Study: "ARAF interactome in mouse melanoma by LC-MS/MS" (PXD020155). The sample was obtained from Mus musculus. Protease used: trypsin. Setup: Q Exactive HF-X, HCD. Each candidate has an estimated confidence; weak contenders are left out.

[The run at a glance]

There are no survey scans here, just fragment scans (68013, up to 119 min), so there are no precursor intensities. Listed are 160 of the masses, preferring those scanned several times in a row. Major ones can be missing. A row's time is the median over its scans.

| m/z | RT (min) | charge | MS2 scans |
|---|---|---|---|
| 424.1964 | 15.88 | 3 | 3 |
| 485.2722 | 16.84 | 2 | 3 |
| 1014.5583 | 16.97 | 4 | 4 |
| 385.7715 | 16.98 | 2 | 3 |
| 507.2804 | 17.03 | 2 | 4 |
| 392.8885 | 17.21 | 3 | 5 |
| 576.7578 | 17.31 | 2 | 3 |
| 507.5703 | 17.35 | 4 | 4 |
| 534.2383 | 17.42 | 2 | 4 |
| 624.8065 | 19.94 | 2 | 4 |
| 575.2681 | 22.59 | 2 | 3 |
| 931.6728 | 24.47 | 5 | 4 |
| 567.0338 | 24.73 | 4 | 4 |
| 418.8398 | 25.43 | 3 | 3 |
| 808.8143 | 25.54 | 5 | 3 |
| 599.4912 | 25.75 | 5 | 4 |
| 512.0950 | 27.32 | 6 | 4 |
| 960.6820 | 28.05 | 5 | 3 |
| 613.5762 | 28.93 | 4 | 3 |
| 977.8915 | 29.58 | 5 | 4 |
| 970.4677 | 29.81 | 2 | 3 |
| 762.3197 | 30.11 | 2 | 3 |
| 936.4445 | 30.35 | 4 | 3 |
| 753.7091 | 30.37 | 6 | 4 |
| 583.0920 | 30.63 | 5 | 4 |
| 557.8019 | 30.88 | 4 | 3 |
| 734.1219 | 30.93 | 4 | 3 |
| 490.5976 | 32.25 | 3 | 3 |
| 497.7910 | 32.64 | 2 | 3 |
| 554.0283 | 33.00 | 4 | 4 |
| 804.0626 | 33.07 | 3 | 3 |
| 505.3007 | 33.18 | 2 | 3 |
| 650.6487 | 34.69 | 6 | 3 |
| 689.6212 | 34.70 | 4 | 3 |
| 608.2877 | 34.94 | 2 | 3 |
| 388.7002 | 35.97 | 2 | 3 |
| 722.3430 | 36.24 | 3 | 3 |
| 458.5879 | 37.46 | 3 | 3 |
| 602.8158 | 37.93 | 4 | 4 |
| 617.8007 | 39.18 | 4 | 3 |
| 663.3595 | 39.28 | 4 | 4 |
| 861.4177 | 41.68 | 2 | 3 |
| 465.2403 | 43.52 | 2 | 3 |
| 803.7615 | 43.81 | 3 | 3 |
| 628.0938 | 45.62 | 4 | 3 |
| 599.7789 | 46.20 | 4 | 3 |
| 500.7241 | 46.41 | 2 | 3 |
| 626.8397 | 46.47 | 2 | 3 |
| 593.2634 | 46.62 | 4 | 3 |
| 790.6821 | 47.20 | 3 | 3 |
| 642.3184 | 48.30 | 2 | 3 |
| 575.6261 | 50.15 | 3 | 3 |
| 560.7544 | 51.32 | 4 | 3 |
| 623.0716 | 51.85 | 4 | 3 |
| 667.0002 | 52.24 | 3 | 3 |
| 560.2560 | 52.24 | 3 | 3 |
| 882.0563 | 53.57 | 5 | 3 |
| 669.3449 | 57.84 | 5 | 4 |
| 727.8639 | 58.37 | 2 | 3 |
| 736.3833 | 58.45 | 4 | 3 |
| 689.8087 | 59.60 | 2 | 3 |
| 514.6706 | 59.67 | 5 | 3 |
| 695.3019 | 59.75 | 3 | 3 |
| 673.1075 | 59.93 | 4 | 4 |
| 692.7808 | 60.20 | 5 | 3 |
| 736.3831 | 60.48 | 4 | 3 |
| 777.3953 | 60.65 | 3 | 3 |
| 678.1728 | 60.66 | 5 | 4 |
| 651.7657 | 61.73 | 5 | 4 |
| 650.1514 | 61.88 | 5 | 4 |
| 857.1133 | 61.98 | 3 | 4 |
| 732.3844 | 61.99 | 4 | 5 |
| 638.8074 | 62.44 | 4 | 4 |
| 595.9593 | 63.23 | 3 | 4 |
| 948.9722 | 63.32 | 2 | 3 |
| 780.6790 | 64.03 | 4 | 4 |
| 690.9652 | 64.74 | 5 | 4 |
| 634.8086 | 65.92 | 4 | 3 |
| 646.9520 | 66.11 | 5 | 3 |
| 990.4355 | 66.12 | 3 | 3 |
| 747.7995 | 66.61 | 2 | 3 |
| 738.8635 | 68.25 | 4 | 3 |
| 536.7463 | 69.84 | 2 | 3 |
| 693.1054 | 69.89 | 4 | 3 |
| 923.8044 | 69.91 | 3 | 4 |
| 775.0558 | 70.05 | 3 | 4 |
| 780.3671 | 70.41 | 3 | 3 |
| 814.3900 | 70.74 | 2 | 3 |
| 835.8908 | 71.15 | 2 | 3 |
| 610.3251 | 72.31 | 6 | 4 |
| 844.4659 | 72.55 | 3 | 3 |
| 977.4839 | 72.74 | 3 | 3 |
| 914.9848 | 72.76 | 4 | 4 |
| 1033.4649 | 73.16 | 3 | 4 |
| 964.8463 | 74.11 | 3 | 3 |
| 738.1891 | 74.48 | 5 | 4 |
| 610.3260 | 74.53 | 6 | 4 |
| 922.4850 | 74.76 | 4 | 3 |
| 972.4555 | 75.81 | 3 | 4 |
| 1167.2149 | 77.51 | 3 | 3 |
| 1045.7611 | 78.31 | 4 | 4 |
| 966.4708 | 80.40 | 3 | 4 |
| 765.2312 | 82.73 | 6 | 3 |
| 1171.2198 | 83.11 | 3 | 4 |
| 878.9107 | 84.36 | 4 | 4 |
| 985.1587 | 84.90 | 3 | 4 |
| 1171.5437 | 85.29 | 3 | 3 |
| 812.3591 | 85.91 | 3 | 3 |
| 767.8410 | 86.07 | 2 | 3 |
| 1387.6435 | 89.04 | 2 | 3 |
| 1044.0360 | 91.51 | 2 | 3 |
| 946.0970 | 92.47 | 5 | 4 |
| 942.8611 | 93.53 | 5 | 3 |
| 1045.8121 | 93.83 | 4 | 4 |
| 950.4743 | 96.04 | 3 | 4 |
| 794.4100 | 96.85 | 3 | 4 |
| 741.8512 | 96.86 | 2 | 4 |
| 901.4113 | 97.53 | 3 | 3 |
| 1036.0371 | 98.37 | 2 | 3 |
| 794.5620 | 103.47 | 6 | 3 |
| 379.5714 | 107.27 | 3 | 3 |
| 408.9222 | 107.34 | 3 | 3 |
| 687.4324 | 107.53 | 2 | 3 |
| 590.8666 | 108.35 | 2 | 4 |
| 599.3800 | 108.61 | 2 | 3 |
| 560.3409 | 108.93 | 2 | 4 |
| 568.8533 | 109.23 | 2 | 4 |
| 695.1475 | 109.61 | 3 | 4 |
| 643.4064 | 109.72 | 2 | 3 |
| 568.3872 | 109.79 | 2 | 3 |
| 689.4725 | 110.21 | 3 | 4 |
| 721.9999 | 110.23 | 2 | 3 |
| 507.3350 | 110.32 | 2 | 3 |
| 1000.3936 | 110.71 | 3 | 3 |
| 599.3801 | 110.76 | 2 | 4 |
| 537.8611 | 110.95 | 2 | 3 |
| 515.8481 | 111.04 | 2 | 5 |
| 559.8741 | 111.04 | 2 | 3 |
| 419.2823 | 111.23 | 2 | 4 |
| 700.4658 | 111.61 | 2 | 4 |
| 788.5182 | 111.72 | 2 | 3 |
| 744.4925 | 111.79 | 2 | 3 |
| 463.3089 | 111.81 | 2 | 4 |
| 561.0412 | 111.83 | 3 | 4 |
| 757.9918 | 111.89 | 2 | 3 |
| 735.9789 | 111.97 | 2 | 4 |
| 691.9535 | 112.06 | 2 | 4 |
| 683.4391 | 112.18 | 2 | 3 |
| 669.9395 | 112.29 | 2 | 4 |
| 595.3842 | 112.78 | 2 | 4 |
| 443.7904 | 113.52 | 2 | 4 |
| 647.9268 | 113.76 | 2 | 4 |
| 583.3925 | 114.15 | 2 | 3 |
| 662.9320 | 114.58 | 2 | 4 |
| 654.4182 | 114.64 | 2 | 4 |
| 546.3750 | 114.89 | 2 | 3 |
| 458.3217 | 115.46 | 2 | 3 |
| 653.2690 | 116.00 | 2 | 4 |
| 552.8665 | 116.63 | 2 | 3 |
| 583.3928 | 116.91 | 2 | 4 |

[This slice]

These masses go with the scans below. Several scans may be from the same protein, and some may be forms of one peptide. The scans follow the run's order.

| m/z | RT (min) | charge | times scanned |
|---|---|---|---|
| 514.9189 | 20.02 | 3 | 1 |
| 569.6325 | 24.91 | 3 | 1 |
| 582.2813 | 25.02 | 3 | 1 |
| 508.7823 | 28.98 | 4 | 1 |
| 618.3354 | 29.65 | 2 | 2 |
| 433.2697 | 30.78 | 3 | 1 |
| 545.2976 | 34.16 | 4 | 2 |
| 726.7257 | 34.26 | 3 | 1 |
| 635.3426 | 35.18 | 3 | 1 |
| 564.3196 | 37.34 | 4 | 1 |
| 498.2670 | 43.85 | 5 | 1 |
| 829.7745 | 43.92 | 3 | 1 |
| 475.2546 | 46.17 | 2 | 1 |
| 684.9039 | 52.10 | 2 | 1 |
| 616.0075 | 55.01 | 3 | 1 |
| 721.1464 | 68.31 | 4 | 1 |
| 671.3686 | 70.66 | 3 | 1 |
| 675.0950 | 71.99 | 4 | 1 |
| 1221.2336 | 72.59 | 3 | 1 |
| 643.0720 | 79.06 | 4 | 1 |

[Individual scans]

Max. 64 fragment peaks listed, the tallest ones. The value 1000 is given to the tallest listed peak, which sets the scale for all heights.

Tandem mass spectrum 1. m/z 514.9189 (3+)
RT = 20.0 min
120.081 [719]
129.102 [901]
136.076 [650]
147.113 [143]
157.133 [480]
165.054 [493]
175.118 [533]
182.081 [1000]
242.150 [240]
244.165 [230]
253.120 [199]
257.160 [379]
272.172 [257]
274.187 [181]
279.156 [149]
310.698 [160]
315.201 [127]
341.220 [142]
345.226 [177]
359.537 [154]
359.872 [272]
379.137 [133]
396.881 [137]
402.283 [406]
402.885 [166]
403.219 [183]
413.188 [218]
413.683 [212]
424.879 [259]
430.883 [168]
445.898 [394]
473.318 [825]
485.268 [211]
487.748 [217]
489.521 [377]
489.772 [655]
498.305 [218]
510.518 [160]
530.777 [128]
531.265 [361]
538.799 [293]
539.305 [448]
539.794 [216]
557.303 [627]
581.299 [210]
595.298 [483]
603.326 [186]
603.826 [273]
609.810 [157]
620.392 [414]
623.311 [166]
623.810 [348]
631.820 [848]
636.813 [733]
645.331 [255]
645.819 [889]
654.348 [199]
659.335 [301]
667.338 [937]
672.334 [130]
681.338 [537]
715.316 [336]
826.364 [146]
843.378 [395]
Marked peaks: [(182.081, "y(1) +Y"), (253.120, "y(2) +A"), (487.748, "b(8)^2"), (531.265, "b(9)^2 +S"), (595.298, "b(10)^2 +Q"), (645.819, "b(11)^2 +T"), (681.338, "b(12)^2 +A"), (672.334, "b(12)-H2O^2"), (136.076, "immonium Y")]
Sequence: RGGYRQQQSQTAY, almost certain

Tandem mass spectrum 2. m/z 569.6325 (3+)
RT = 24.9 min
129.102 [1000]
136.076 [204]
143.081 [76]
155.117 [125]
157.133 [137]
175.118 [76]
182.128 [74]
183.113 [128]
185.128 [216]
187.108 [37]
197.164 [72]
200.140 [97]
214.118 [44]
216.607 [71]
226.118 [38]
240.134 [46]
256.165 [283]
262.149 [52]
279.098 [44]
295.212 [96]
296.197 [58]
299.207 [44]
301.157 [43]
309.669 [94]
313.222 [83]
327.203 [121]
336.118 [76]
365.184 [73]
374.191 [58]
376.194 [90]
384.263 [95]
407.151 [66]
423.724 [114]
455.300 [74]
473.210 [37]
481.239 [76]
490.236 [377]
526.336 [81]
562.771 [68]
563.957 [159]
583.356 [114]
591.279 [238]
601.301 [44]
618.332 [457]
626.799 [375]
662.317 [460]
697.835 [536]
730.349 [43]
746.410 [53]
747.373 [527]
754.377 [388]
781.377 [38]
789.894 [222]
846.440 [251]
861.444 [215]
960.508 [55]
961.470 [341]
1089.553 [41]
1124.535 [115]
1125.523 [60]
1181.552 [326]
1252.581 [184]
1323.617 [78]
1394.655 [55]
Marked peaks: [(175.118, "y(1) +R"), (262.149, "y(2) +S"), (376.194, "y(3) +N"), (490.236, "y(4) +N"), (618.332, "y(5) +K"), (309.669, "y(5)^2"), (747.373, "y(6) +E"), (374.191, "y(6)^2"), (846.440, "y(7) +V"), (423.724, "y(7)^2"), (961.470, "y(8) +D"), (481.239, "y(8)^2"), (1124.535, "y(9) +Y"), (562.771, "y(9)^2"), (1181.552, "y(10) +G"), (591.279, "y(10)^2"), (1252.581, "y(11) +A"), (626.799, "y(11)^2"), (1323.617, "y(12) +A"), (662.317, "y(12)^2"), (1394.655, "y(13) +A"), (697.835, "y(13)^2"), (754.377, "y(14)^2 +L"), (789.894, "y(15)^2 +A"), (200.140, "b(2) +KA"), (313.222, "b(3) +L"), (384.263, "b(4) +A"), (455.300, "b(5) +A"), (526.336, "b(6) +A"), (583.356, "b(7) +G"), (746.410, "b(8) +Y"), (861.444, "b(9) +D"), (960.508, "b(10) +V"), (1089.553, "b(11) +E"), (473.210, "y(4)-NH3"), (601.301, "y(5)-NH3"), (301.157, "y(5)-NH3^2"), (730.349, "y(6)-NH3"), (365.184, "y(6)-H2O^2"), (781.377, "y(15)-NH3^2"), (182.128, "b(2)-H2O"), (183.113, "b(2)-NH3"), (295.212, "b(3)-H2O"), (296.197, "b(3)-NH3"), (563.957, "p-NH3^3"), (143.081, "internal AA"), (157.133, "internal AL-CO"), (185.128, "internal AL"), (214.118, "internal AAA"), (256.165, "internal ALA"), (279.098, "internal YD"), (327.203, "internal ALAA"), (336.118, "internal GYD"), (136.076, "immonium Y")]
Sequence: KALAAAGYDVEKNNSR, almost certain

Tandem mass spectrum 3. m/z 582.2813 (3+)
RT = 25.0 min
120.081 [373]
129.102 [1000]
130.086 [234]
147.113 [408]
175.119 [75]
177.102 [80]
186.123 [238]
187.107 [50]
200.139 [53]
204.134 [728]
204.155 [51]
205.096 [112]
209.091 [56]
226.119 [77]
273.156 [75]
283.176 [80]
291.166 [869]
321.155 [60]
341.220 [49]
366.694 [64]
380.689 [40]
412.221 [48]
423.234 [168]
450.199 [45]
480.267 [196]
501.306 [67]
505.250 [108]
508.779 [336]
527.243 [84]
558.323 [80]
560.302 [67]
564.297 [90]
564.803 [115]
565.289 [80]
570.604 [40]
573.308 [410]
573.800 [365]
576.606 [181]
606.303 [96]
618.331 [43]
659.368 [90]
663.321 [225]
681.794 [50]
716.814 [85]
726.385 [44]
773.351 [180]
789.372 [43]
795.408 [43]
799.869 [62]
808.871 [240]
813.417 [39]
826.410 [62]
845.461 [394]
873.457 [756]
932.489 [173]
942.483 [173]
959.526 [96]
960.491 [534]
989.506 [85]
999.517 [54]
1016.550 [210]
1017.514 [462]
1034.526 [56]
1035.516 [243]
Marked peaks: [(175.119, "y(1) +R"), (618.331, "y(5)"), (716.814, "y(13)^2"), (773.351, "y(14)^2 +L"), (808.871, "y(15)^2 +A"), (200.139, "b(2) +KA"), (450.199, "b(9)^2"), (799.869, "y(15)-H2O^2"), (283.176, "b(7)-H2O^2"), (576.606, "p-NH3^3")]
Sequence: KALAAAGYDVEKNNSR with a calcium ion in place of two protons (+37.947 Da); the site is not settled, about even

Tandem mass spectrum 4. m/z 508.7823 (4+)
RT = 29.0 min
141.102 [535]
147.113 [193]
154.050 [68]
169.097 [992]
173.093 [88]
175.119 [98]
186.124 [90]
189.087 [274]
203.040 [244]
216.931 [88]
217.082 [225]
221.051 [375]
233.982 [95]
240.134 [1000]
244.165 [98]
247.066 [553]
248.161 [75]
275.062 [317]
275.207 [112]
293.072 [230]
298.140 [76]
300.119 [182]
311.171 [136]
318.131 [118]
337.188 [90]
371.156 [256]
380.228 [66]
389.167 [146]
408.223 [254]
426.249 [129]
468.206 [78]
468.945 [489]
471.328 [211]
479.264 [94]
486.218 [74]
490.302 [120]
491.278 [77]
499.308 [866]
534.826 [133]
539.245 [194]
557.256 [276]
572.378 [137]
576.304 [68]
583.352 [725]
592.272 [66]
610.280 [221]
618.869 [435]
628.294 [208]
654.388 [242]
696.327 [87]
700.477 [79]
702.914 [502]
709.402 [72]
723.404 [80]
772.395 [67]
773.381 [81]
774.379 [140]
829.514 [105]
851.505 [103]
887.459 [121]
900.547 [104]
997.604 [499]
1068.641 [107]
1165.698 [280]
Marked peaks: [(147.113, "y(1) +K"), (275.207, "y(2) +K"), (471.328, "y(4) +PV"), (572.378, "y(5) +T"), (700.477, "y(6) +K"), (829.514, "y(7) +E"), (900.547, "y(8) +A"), (997.604, "y(9) +P"), (499.308, "y(9)^2"), (1068.641, "y(10) +A"), (534.826, "y(10)^2"), (1165.698, "y(11) +P"), (583.352, "y(11)^2"), (618.869, "y(12)^2 +A"), (654.388, "y(13)^2 +A"), (702.914, "y(14)^2 +P"), (468.945, "y(14)^3"), (217.082, "b(2) +SE"), (318.131, "b(3) +T"), (389.167, "b(4) +A"), (486.218, "b(5) +P"), (557.256, "b(6) +A"), (628.294, "b(7) +A"), (490.302, "y(9)-H2O^2"), (300.119, "b(3)-H2O"), (371.156, "b(4)-H2O"), (468.206, "b(5)-H2O"), (539.245, "b(6)-H2O"), (610.280, "b(7)-H2O"), (772.395, "b(17)-H2O^2"), (189.087, "a(2)"), (141.102, "internal AP-CO"), (169.097, "internal AP"), (173.093, "internal TA"), (240.134, "internal APA"), (298.140, "internal PAE"), (311.171, "internal APAA"), (337.188, "internal PAAP"), (408.223, "internal PAAPA"), (479.264, "internal PAAPAA")]
Sequence: SETAPAAPAAPAPAEKTPVKK, almost certain

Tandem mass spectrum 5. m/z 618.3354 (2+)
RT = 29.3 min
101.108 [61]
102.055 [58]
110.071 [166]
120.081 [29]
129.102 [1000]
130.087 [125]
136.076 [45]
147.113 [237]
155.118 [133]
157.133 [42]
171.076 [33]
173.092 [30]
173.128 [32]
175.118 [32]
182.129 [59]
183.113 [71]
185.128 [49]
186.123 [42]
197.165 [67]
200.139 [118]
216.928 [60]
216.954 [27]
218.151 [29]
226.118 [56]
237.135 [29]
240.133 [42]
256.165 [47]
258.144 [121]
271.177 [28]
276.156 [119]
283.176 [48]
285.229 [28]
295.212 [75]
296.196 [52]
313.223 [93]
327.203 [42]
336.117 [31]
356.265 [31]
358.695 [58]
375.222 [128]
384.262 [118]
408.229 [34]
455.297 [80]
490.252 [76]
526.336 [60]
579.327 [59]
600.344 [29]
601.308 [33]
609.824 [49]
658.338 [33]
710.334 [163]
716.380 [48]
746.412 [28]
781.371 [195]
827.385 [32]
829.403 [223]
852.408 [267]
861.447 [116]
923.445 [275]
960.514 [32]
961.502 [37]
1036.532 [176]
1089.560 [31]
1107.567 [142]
Against scan 2, the neutral mass is about 471.22 Da lighter. The peaks in common include that scan's b(3), b(4), b(5), b(6), b(8), b(9), b(10) and b(11). Shifted by that mass: scan 2's y(5) to 147.113 (y(1) here), y(6) to 276.156 (y(2) here), y(7) to 375.222 (y(3) here), y(8) to 490.252 (y(4) here), y(10) to 710.334 (y(6) here).
Marked peaks: [(147.113, "y(1) +K"), (276.156, "y(2) +E"), (375.222, "y(3) +V"), (490.252, "y(4) +D"), (710.334, "y(6) +GY"), (781.371, "y(7) +A"), (852.408, "y(8) +A"), (923.445, "y(9) +A"), (1036.532, "y(10) +L"), (1107.567, "y(11) +A"), (200.139, "b(2) +KA"), (313.223, "b(3) +L"), (384.262, "b(4) +A"), (455.297, "b(5) +A"), (526.336, "b(6) +A"), (746.412, "b(8) +GY"), (861.447, "b(9) +D"), (960.514, "b(10) +V"), (1089.560, "b(11) +E"), (129.102, "y(1)-H2O"), (130.087, "y(1)-NH3"), (258.144, "y(2)-H2O"), (182.129, "b(2)-H2O"), (183.113, "b(2)-NH3"), (295.212, "b(3)-H2O"), (296.196, "b(3)-NH3"), (283.176, "b(7)-H2O^2"), (101.108, "a(1)"), (285.229, "a(3)"), (356.265, "a(4)"), (609.824, "p-NH3^2"), (157.133, "internal AL-CO"), (185.128, "internal AL"), (256.165, "internal ALA"), (327.203, "internal ALAA"), (336.117, "internal GYD"), (102.055, "immonium E"), (136.076, "immonium Y")]
Sequence: KALAAAGYDVEK, almost certain

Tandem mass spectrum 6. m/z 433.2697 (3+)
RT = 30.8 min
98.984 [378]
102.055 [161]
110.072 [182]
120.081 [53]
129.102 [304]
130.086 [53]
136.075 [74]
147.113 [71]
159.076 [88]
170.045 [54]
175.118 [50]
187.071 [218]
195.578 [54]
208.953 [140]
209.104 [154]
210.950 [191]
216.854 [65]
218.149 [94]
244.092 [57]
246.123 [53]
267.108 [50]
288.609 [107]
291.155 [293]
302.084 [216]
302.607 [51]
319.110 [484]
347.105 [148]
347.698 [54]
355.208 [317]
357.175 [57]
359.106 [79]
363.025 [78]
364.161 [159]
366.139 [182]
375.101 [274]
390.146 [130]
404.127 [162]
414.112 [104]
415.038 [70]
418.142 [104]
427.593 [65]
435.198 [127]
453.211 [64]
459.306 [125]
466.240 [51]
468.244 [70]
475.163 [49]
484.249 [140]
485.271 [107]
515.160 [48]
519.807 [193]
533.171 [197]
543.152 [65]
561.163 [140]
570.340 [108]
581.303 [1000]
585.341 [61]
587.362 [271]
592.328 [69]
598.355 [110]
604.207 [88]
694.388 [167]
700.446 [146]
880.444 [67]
Marked peaks: [(147.113, "y(1) +K"), (459.306, "y(4) +VRG"), (587.362, "y(5) +Q"), (700.446, "y(6) +L"), (485.271, "b(4)"), (598.355, "b(5) +I"), (129.102, "y(1)-H2O"), (130.086, "y(1)-NH3"), (570.340, "y(5)-NH3"), (519.807, "y(9)-H2O^2"), (468.244, "b(4)-NH3"), (427.593, "p-NH3^3"), (102.055, "immonium E")]
Sequence: KLNEILQVRGK, highly likely

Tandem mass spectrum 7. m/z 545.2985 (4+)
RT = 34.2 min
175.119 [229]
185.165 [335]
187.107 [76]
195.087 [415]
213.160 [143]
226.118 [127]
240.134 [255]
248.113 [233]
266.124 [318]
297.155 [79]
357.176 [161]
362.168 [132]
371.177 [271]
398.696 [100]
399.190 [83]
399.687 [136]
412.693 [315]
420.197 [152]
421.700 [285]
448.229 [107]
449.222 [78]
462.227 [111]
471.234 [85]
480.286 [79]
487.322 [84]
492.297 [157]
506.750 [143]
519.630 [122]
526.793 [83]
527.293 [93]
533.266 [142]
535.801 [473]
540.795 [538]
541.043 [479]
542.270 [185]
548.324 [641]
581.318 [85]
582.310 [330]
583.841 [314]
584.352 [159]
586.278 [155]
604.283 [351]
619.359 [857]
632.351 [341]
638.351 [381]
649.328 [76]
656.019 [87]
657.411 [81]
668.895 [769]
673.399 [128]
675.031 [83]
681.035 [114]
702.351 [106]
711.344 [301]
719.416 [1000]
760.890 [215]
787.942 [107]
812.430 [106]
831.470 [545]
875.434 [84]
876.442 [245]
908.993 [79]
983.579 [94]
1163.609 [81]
Marked peaks: [(175.119, "y(1) +R"), (657.411, "y(6)"), (548.324, "y(11)^2"), (583.841, "y(12)^2 +A"), (619.359, "y(13)^2 +A"), (668.895, "y(14)^2 +V"), (719.416, "y(15)^2 +T"), (787.942, "y(16)^2 +H"), (831.470, "y(17)^2 +S"), (638.351, "y(20)^3 +PGP"), (681.035, "y(22)^3 +GA"), (195.087, "b(2) +HG"), (266.124, "b(3) +A"), (420.197, "b(5) +PG"), (604.283, "b(7) +PS"), (371.177, "b(8)^2 +H"), (421.700, "b(9)^2 +T"), (471.234, "b(10)^2 +V"), (506.750, "b(11)^2 +A"), (542.270, "b(12)^2 +A"), (248.113, "b(3)-H2O"), (586.278, "b(7)-H2O"), (362.168, "b(8)-H2O^2"), (412.693, "b(9)-H2O^2"), (462.227, "b(10)-H2O^2"), (533.266, "b(12)-H2O^2"), (540.795, "p-H2O^4"), (541.043, "p-NH3^4"), (226.118, "internal PQ"), (240.134, "internal AAP"), (297.155, "internal APQ")]
Sequence: HGAPGPSHTVAAPQAAAAAALRR, almost certain

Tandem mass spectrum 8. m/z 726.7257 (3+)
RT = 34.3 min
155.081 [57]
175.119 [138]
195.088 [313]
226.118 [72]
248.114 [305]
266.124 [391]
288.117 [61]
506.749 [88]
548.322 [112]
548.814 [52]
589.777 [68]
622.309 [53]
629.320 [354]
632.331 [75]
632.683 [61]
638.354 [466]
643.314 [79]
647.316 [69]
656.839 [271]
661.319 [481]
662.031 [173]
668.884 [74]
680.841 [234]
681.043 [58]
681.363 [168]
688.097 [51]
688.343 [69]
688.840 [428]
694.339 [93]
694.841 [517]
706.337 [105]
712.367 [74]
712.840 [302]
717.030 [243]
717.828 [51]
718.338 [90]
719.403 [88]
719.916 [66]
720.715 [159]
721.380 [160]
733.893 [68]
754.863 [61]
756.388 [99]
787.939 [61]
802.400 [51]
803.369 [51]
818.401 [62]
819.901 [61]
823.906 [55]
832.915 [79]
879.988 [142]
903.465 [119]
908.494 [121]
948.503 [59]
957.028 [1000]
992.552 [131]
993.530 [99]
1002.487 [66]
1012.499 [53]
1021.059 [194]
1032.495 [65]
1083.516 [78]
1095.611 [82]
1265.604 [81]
The same neutral mass as scan 7, at another charge and at about the same time. Recurring here: scan 7's b(3), b(11)^2, y(1), y(11)^2, y(14)^2, y(16)^2, y(20)^3 and y(22)^3.
Marked peaks: [(175.119, "y(1) +R"), (548.322, "y(11)^2"), (668.884, "y(14)^2 +VAA"), (787.939, "y(16)^2 +HT"), (879.988, "y(18)^2 +PS"), (908.494, "y(19)^2 +G"), (957.028, "y(20)^2 +P"), (638.354, "y(20)^3"), (992.552, "y(21)^2 +A"), (662.031, "y(21)^3"), (1021.059, "y(22)^2 +G"), (681.043, "y(22)^3"), (195.088, "b(2) +HG"), (266.124, "b(3) +A"), (1012.499, "b(11)"), (506.749, "b(11)^2"), (1083.516, "b(12) +A"), (948.503, "y(20)-NH3^2"), (248.114, "b(3)-H2O"), (823.906, "b(19)-NH3^2"), (993.530, "b(22)-H2O^2"), (720.715, "p-H2O^3"), (226.118, "internal GAP")]
Sequence: HGAPGPSHTVAAPQAAAAAALRR, highly likely

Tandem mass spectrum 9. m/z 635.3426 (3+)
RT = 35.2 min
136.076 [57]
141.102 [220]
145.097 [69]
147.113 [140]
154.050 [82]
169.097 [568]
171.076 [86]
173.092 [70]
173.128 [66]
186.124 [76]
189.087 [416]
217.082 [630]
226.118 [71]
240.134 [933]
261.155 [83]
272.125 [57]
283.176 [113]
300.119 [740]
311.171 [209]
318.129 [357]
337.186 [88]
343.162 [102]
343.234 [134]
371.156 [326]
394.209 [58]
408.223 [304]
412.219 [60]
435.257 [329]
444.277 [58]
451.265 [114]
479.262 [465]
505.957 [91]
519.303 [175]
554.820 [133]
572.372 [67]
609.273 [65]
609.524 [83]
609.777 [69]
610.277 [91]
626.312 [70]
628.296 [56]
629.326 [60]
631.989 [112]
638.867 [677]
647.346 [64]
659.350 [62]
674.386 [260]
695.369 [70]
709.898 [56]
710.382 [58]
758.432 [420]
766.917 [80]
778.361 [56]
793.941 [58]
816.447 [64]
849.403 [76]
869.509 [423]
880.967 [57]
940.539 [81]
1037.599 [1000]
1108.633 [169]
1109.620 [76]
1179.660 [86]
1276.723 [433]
Against scan 4, this peptide measures about 128.09 Da lighter. Recurring here: scan 4's b(2), b(3), b(7) and y(1). Moved by the same mass, divided by the ion's charge: scan 4's y(4) to 343.234 (y(3) here), y(5) to 444.277 (y(4) here), y(6) to 572.372 (y(5) here), y(9) to 869.509 (y(8) here), y(9)^2 to 435.257 (y(8)^2 here).
Marked peaks: [(147.113, "y(1) +K"), (343.234, "y(3) +PV"), (444.277, "y(4) +T"), (572.372, "y(5) +K"), (869.509, "y(8) +PAE"), (435.257, "y(8)^2"), (940.539, "y(9) +A"), (1037.599, "y(10) +P"), (519.303, "y(10)^2"), (1108.633, "y(11) +A"), (554.820, "y(11)^2"), (1179.660, "y(12) +A"), (1276.723, "y(13) +P"), (638.867, "y(13)^2"), (674.386, "y(14)^2 +A"), (709.898, "y(15)^2 +A"), (758.432, "y(16)^2 +P"), (793.941, "y(17)^2 +A"), (217.082, "b(2) +SE"), (318.129, "b(3) +T"), (628.296, "b(7)"), (300.119, "b(3)-H2O"), (371.156, "b(4)-H2O"), (610.277, "b(7)-H2O"), (849.403, "b(10)-H2O"), (189.087, "a(2)"), (141.102, "internal AP-CO"), (145.097, "internal TA-CO"), (169.097, "internal AP"), (173.092, "internal TA"), (240.134, "internal APA"), (311.171, "internal APAA"), (337.186, "internal PAAP"), (408.223, "internal PAAPA"), (479.262, "internal PAAPAA")]
Sequence: SETAPAAPAAPAPAEKTPVK, almost certain

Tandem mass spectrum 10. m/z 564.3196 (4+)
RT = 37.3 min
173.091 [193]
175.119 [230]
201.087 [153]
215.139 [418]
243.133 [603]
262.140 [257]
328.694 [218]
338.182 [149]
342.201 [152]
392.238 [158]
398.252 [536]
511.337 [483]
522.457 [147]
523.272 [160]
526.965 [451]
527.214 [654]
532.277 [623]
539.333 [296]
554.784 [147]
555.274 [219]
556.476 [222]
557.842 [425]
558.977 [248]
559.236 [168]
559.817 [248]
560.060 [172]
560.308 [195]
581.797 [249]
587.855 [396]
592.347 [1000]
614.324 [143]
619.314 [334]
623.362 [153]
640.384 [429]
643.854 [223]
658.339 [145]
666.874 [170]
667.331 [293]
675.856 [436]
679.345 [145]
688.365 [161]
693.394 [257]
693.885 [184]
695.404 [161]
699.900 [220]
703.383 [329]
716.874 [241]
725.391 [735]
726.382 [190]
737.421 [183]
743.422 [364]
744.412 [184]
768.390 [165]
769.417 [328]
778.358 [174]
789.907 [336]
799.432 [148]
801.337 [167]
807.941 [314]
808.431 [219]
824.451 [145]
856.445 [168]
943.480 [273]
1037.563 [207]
Marked peaks: [(262.140, "y(2) +DK"), (592.347, "y(10)^2"), (699.900, "y(12)^2 +SK"), (743.422, "y(13)^2 +S"), (807.941, "y(14)^2 +E"), (398.252, "b(3) +RLQ"), (511.337, "b(4) +I"), (640.384, "b(5) +E"), (769.417, "b(6) +E"), (856.445, "b(7) +S"), (943.480, "b(8) +S"), (703.383, "b(18)^3"), (614.324, "y(5)-NH3"), (799.432, "y(14)-NH3^2"), (623.362, "b(5)-NH3"), (559.817, "p-H2O^4"), (560.060, "p-NH3^4"), (560.308, "p-NH3^4 M+1")]
Sequence: RLQIEESSKPVRLSQQLDK, almost certain

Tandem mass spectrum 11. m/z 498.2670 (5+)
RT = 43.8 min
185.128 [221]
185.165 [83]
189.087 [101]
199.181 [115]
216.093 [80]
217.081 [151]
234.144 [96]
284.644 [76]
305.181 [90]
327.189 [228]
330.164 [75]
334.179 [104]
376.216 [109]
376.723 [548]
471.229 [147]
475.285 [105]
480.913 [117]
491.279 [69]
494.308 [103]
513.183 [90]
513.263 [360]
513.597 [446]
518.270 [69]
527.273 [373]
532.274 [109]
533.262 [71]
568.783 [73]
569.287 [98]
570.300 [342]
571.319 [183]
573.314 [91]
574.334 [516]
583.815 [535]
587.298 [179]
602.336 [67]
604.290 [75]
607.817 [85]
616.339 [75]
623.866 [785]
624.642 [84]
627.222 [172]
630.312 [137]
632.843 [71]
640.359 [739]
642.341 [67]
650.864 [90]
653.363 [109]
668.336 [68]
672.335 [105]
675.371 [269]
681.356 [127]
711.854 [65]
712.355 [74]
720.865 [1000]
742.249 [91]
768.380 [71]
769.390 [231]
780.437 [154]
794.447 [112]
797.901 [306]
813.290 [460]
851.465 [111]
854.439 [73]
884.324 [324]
Marked peaks: [(234.144, "y(2) +SK"), (305.181, "y(3) +A"), (376.216, "y(4) +A"), (475.285, "y(5) +V"), (607.817, "y(11)^2"), (672.335, "y(12)^2 +E"), (720.865, "y(13)^2 +P"), (480.913, "y(13)^3"), (769.390, "y(14)^2 +P"), (513.263, "y(14)^3"), (797.901, "y(15)^2 +G"), (532.274, "y(15)^3"), (854.439, "y(16)^2 +L"), (570.300, "b(5)"), (334.179, "b(6)^2 +P"), (780.437, "b(7) +L"), (711.854, "y(13)-H2O^2"), (712.355, "y(13)-NH3^2"), (471.229, "internal GERQ"), (513.597, "y(14)^3 M+1")]
Sequence: VGERQPLLGPPESMREHVVAASK, almost certain

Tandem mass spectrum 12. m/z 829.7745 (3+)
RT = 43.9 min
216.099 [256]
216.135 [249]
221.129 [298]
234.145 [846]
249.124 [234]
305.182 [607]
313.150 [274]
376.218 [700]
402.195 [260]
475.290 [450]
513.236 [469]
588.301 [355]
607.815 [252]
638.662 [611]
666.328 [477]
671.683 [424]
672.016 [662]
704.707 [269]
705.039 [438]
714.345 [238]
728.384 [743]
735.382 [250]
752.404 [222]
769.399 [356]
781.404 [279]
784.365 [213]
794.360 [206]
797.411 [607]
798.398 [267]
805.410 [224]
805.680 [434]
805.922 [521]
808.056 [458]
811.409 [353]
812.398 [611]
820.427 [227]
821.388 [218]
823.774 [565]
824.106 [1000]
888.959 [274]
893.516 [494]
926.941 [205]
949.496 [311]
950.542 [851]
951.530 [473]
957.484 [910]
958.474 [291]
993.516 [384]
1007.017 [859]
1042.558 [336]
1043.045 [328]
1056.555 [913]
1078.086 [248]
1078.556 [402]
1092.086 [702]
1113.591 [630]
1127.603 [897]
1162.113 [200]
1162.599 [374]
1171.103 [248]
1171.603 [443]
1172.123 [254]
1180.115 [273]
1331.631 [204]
The same neutral mass as scan 11, at another charge and at about the same time. Shared peaks include scan 11's y(2), y(3), y(4), y(5), y(11)^2 and y(14)^2.
Marked peaks: [(234.145, "y(2) +SK"), (305.182, "y(3) +A"), (376.218, "y(4) +A"), (475.290, "y(5) +V"), (1127.603, "y(10)"), (607.815, "y(11)^2 +S"), (769.399, "y(14)^2 +PPE"), (893.516, "b(8)"), (950.542, "b(9) +G"), (888.959, "b(16)^2"), (957.484, "b(17)^2 +H"), (1007.017, "b(18)^2 +V"), (1056.555, "b(19)^2 +V"), (1092.086, "b(20)^2 +A"), (1171.103, "b(22)^2 +AS"), (216.135, "y(2)-H2O"), (1162.113, "b(22)-H2O^2"), (1162.599, "b(22)-NH3^2"), (823.774, "p-H2O^3"), (824.106, "p-NH3^3"), (1171.603, "b(22)^2 M+1")]
Sequence: VGERQPLLGPPESMREHVVAASK, almost certain

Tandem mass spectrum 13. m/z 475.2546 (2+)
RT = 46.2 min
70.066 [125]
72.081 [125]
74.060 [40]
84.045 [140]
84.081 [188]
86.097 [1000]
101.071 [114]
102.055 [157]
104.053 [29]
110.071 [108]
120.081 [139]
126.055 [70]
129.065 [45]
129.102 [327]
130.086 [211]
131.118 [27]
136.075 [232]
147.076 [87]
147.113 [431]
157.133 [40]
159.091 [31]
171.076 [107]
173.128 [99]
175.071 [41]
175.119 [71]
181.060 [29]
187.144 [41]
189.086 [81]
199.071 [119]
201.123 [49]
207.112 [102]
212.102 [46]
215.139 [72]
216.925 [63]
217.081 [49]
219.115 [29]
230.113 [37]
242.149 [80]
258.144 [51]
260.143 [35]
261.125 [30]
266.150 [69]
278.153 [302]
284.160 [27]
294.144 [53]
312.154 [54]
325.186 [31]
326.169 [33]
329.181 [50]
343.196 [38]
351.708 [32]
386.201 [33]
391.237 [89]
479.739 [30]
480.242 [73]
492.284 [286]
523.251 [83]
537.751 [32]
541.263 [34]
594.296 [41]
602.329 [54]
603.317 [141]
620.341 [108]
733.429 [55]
Marked peaks: [(147.113, "y(1) +K"), (278.153, "y(2) +M"), (391.237, "y(3) +L"), (492.284, "y(4) +T"), (620.341, "y(5) +Q"), (733.429, "y(6) +L"), (217.081, "b(2) +ES"), (129.102, "y(1)-H2O"), (130.086, "y(1)-NH3"), (260.143, "y(2)-H2O"), (261.125, "y(2)-NH3"), (602.329, "y(5)-H2O"), (603.317, "y(5)-NH3"), (199.071, "b(2)-H2O"), (312.154, "b(3)-H2O"), (541.263, "b(5)-H2O"), (102.055, "a(1)"), (189.086, "a(2)"), (173.128, "internal SL-CO"), (187.144, "internal TL-CO"), (201.123, "internal SL"), (212.102, "internal QT-H2O"), (215.139, "internal TL"), (230.113, "internal QT"), (242.149, "internal LQ"), (325.186, "internal LQT-H2O"), (329.181, "internal SLQ"), (343.196, "internal LQT"), (74.060, "immonium T"), (84.045, "immonium E-H2O"), (84.081, "immonium K-NH3"), (86.097, "immonium L/I"), (101.071, "immonium Q"), (104.053, "immonium M")]
Sequence: ESLQTLMK, almost certain

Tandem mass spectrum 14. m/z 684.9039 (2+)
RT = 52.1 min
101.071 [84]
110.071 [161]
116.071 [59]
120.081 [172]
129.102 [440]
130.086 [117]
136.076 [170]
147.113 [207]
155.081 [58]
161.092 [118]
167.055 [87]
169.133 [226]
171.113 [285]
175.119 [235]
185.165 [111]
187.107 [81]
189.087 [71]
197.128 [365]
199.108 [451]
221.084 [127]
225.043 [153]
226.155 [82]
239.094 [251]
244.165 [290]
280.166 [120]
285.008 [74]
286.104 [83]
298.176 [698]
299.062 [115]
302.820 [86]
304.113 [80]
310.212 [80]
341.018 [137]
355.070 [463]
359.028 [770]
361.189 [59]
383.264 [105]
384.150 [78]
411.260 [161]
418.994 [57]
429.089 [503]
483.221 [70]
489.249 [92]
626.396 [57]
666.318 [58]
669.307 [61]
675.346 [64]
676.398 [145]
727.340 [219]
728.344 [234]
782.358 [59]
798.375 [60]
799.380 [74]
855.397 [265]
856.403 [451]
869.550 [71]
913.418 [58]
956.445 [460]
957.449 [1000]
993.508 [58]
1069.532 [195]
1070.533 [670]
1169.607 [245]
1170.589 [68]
Marked peaks: [(147.113, "y(1) +K"), (244.165, "y(2) +P"), (869.550, "y(7)"), (129.102, "y(1)-H2O"), (130.086, "y(1)-NH3"), (226.155, "y(2)-H2O"), (384.150, "b(4)-NH3"), (483.221, "b(5)-NH3"), (669.307, "b(6)-NH3"), (101.071, "a(1)"), (676.398, "p-NH3^2")]
Sequence: QNTGVWLVKVPK, highly likely

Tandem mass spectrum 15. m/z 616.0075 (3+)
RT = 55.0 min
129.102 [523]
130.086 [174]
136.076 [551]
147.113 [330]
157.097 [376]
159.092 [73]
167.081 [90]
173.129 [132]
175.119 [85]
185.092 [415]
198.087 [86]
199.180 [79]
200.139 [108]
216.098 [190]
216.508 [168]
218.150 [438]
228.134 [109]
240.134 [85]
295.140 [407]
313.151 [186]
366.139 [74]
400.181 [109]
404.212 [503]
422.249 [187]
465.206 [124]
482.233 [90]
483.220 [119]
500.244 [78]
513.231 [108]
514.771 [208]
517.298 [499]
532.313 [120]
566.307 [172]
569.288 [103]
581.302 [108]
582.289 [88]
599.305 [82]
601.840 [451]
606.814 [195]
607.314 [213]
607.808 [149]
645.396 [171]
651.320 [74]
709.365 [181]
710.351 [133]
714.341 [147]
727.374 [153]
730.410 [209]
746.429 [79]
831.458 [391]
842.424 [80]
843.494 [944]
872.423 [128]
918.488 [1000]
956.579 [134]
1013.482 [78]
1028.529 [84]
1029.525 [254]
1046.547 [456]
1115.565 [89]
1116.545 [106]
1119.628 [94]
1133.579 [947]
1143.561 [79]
Marked peaks: [(147.113, "y(1) +K"), (532.313, "y(4) +QEK"), (645.396, "y(5) +L"), (746.429, "y(6) +T"), (843.494, "y(7) +P"), (422.249, "y(7)^2"), (956.579, "y(8) +L"), (1119.628, "y(9) +Y"), (500.244, "b(5)"), (599.305, "b(6) +V"), (727.374, "b(7) +Q"), (129.102, "y(1)-H2O"), (130.086, "y(1)-NH3"), (482.233, "b(5)-H2O"), (483.220, "b(5)-NH3"), (581.302, "b(6)-H2O"), (582.289, "b(6)-NH3"), (709.365, "b(7)-H2O"), (710.351, "b(7)-NH3"), (872.423, "b(8)-H2O"), (136.076, "immonium Y")]
Sequence: QNGTVVQYLPTLQEKK, almost certain

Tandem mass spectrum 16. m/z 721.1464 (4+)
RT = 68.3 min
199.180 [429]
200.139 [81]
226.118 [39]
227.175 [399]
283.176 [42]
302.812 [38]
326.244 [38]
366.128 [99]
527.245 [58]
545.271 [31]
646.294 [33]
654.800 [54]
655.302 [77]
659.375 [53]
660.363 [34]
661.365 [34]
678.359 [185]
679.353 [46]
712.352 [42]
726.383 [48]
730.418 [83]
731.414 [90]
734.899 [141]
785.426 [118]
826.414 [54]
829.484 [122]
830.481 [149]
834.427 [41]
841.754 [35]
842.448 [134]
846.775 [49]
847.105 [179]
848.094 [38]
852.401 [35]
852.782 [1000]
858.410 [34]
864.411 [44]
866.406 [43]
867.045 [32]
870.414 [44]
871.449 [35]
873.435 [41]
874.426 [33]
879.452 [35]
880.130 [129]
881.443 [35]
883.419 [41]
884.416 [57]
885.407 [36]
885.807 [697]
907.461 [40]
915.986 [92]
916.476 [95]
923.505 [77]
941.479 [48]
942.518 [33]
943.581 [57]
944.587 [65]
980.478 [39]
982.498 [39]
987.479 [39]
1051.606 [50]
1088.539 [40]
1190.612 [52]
Marked peaks: [(545.271, "y(4)"), (678.359, "y(11)^2"), (734.899, "y(12)^2 +L"), (785.426, "y(13)^2 +T"), (842.448, "y(14)^2 +N"), (915.986, "y(15)^2 +F"), (852.782, "y(21)^3"), (885.807, "y(22)^3 +V"), (923.505, "y(23)^3 +I"), (227.175, "b(2) +LI"), (326.244, "b(3) +V"), (1051.606, "b(9)"), (661.365, "b(17)^3"), (726.383, "y(12)-NH3^2"), (907.461, "y(15)-NH3^2"), (199.180, "a(2)")]
Sequence: LIVPERETLFNTLANNREIINQQR, highly likely

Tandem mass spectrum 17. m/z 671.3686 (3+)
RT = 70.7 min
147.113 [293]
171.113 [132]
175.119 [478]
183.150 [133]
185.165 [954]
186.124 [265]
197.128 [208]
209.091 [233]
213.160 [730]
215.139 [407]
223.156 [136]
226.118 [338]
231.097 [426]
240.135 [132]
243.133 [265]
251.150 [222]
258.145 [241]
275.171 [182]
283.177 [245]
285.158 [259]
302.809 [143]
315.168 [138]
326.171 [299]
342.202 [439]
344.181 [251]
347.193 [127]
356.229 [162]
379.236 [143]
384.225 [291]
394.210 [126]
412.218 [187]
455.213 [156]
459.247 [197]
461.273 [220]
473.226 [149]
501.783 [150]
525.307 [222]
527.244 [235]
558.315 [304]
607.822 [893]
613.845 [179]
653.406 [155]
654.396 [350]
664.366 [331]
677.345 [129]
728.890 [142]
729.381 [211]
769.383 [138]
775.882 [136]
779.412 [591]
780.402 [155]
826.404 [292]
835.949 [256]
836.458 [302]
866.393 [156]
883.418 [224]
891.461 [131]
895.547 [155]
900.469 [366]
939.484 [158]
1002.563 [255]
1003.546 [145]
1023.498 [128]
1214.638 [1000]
Marked peaks: [(147.113, "y(1) +K"), (347.193, "y(3) +AE"), (1002.563, "y(9)"), (501.783, "y(9)^2"), (1214.638, "y(11) +PD"), (607.822, "y(11)^2"), (664.366, "y(12)^2 +L"), (728.890, "y(13)^2 +E"), (779.412, "y(14)^2 +T"), (835.949, "y(15)^2 +I"), (900.469, "y(16)^2 +E"), (213.160, "b(2) +VL"), (342.202, "b(3) +E"), (258.145, "y(2)-H2O"), (891.461, "y(16)-H2O^2"), (185.165, "a(2)"), (171.113, "internal GI"), (197.128, "internal IT-H2O"), (215.139, "internal IT"), (231.097, "internal TE"), (243.133, "internal LE"), (326.171, "internal LPD"), (344.181, "internal EIT"), (455.213, "internal ELPD"), (473.226, "internal EITE"), (836.458, "y(15)^2 M+1")]
Sequence: VLEITELPDGITRVEAEK, almost certain

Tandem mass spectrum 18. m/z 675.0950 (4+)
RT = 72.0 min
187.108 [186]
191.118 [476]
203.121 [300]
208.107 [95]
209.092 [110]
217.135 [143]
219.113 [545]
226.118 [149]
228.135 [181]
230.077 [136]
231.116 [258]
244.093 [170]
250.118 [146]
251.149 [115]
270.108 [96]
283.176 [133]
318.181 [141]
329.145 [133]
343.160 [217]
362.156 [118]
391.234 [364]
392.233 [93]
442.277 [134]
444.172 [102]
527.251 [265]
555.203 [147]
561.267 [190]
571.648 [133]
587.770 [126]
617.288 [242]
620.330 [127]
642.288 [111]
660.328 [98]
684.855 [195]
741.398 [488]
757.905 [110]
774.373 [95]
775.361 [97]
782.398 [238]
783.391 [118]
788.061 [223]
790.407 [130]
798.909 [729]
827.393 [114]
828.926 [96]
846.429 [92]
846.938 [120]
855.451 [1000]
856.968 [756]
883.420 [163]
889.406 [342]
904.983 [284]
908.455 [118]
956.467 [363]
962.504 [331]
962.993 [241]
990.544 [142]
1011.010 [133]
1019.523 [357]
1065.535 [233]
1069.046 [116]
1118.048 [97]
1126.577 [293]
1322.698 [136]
Marked peaks: [(620.330, "y(9)^2"), (684.855, "y(10)^2 +E"), (741.398, "y(11)^2 +L"), (798.909, "y(12)^2 +D"), (855.451, "y(13)^2 +L"), (904.983, "y(14)^2 +V"), (962.504, "y(15)^2 +D"), (1019.523, "y(16)^2 +N"), (1069.046, "y(17)^2 +V"), (1126.577, "y(18)^2 +D"), (219.113, "b(2) +FA"), (318.181, "b(3) +V"), (561.267, "b(5) +QD"), (660.328, "b(6) +V"), (774.373, "b(7) +N"), (889.406, "b(8) +D"), (790.407, "y(12)-NH3^2"), (846.938, "y(13)-NH3^2"), (1011.010, "y(16)-NH3^2"), (1118.048, "y(18)-NH3^2"), (191.118, "a(2)"), (228.135, "internal VQ"), (230.077, "internal ND"), (244.093, "internal QD"), (251.149, "internal HL"), (329.145, "internal DVN"), (343.160, "internal VQD"), (444.172, "internal DVND")]
Sequence: FAVQDVNDVLDLEWDRHLEQKK, almost certain

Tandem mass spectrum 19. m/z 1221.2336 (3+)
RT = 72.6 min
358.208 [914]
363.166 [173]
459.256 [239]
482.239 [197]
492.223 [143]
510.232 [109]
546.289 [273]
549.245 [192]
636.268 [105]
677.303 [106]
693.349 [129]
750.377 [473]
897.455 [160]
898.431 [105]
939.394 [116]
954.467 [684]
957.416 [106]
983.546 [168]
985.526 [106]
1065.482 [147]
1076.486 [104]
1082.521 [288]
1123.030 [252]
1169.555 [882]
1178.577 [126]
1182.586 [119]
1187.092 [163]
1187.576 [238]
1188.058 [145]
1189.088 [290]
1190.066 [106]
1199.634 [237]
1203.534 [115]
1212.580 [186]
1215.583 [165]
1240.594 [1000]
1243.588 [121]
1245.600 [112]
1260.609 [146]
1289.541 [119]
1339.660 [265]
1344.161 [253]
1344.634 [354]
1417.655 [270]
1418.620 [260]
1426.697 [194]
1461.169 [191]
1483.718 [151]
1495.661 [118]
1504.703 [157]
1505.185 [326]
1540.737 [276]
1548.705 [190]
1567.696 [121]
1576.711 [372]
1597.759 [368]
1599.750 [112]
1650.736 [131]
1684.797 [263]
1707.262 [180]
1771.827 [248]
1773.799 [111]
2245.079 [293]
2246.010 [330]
Marked peaks: [(358.208, "y(3) +PNK"), (459.256, "y(4) +T"), (546.289, "y(5) +S"), (693.349, "y(6) +F"), (750.377, "y(7) +G"), (897.455, "y(8) +F"), (954.467, "y(9) +G"), (1082.521, "y(10) +Q"), (1169.555, "y(11) +S"), (1240.594, "y(12) +A"), (1339.660, "y(13) +V"), (1426.697, "y(14) +S"), (1483.718, "y(15) +G"), (1540.737, "y(16) +G"), (1597.759, "y(17) +G"), (1684.797, "y(18) +S"), (1771.827, "y(19) +S"), (1123.030, "y(24)^2"), (1504.703, "y(31)^2"), (363.166, "b(4)"), (510.232, "b(5) +F"), (1289.541, "b(13)"), (492.223, "b(5)-H2O"), (549.245, "b(6)-H2O"), (957.416, "b(10)-H2O"), (482.239, "a(5)")]
Sequence: TFGGFGSSSFGEQKPAGTFSSGGGSVASQGFGFSTPNK, almost certain

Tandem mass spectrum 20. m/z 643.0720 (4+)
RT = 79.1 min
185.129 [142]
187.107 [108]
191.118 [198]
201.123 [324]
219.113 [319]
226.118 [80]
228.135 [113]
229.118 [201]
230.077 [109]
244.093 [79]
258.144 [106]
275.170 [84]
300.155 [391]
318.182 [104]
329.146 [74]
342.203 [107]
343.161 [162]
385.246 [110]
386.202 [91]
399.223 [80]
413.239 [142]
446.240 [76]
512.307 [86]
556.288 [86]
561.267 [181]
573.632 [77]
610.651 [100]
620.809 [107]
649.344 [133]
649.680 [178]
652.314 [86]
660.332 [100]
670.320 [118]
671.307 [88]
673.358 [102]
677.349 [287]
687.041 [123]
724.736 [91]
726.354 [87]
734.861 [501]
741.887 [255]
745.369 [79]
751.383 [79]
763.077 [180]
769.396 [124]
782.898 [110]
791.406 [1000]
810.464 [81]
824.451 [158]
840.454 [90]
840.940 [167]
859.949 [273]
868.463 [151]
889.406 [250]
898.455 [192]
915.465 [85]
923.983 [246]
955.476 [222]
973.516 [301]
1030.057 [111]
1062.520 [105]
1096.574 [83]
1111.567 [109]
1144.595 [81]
Against scan 18, this peptide measures about 128.09 Da lighter. Recurring here: scan 18's b(2), b(3), b(5), b(6) and b(8). Moved by the same mass, divided by the ion's charge: that scan's y(9)^2 to 556.288 (y(8)^2 here), y(10)^2 to 620.809 (y(9)^2 here), y(11)^2 to 677.349 (y(10)^2 here), y(12)^2 to 734.861 (y(11)^2 here), y(13)^2 to 791.406 (y(12)^2 here).
Marked peaks: [(275.170, "y(2) +QK"), (810.464, "y(6)"), (1111.567, "y(8) +WD"), (556.288, "y(8)^2"), (620.809, "y(9)^2 +E"), (677.349, "y(10)^2 +L"), (734.861, "y(11)^2 +D"), (791.406, "y(12)^2 +L"), (840.940, "y(13)^2 +V"), (898.455, "y(14)^2 +D"), (955.476, "y(15)^2 +N"), (1062.520, "y(17)^2 +DV"), (219.113, "b(2) +FA"), (318.182, "b(3) +V"), (446.240, "b(4) +Q"), (561.267, "b(5) +D"), (660.332, "b(6) +V"), (889.406, "b(8) +ND"), (258.144, "y(2)-NH3"), (386.202, "y(3)-H2O"), (726.354, "y(11)-NH3^2"), (782.898, "y(12)-NH3^2"), (191.118, "a(2)"), (201.123, "internal LD-CO"), (228.135, "internal VQ"), (229.118, "internal LD"), (230.077, "internal ND"), (244.093, "internal QD"), (329.146, "internal DVN"), (342.203, "internal LDL"), (343.161, "internal VQD")]
Sequence: FAVQDVNDVLDLEWDRHLEQK, almost certain

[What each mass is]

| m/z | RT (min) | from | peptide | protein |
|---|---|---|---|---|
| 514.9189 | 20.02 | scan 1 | RGGYRQQQSQTAY | Eif3c |
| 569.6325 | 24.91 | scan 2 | KALAAAGYDVEKNNSR | H1-4 (or a close relative) |
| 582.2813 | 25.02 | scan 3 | KALAAAGYDVEKNNSR + a calcium ion in place of two protons (+37.947 Da) (site open) (only a guess) | H1-4 (or a close relative), if the peptide is right |
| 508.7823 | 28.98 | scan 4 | SETAPAAPAAPAPAEKTPVKK | H1-4 |
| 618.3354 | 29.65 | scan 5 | KALAAAGYDVEK | H1-4 (or a close relative) |
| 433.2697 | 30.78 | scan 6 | KLNEILQVRGK | Eif3c |
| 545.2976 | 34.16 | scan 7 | HGAPGPSHTVAAPQAAAAAALRR | Nup214 |
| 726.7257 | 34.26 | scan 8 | HGAPGPSHTVAAPQAAAAAALRR | Nup214 |
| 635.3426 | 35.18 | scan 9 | SETAPAAPAAPAPAEKTPVK | H1-4 |
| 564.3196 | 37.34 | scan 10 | RLQIEESSKPVRLSQQLDK | Gtf2f2 |
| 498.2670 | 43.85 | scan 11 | VGERQPLLGPPESMREHVVAASK | Eif3c |
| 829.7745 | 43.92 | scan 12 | VGERQPLLGPPESMREHVVAASK | Eif3c |
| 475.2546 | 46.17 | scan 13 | ESLQTLMK | Med29 |
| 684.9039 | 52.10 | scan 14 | QNTGVWLVKVPK | Gtf2f2 |
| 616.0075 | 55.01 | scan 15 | QNGTVVQYLPTLQEKK | Nup214 |
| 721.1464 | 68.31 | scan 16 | LIVPERETLFNTLANNREIINQQR | Nup214 |
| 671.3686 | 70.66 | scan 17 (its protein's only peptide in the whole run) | VLEITELPDGITRVEAEK | R3hdm1 (rests on one peptide) |
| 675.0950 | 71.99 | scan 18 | FAVQDVNDVLDLEWDRHLEQKK | Nup214 |
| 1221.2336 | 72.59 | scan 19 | TFGGFGSSSFGEQKPAGTFSSGGGSVASQGFGFSTPNK | Nup214 |
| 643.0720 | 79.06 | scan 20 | FAVQDVNDVLDLEWDRHLEQK | Nup214 |

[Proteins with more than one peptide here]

- Scans 1, 6, 11 and 12: 3 peptides of Eukaryotic translation initiation factor 3 subunit C (Eif3c, Q8R1B4). These scans cover residues 330-340, 718-740 and 899-911 of its 911 residues.
- Scans 2, 4, 5 and 9: 4 peptides of Histone H1.4 (H1-4, P43274). These scans cover residues 2-22 and 64-79 of its 219 residues. 2 of the peptides could also come from a close relative. Scan 3 may belong here too.
- Scans 7, 8, 15, 16, 18, 19 and 20: 6 peptides of Nuclear pore complex protein Nup214 (Nup214, Q80U93). These scans cover residues 212-227, 817-838, 843-866, 1083-1105 and 1924-1961 of its 2085 residues.
- Scans 10 and 14: 2 peptides of General transcription factor IIF subunit 2 (Gtf2f2, Q8R0A0). These scans cover residues 14-25 and 129-147 of its 249 residues.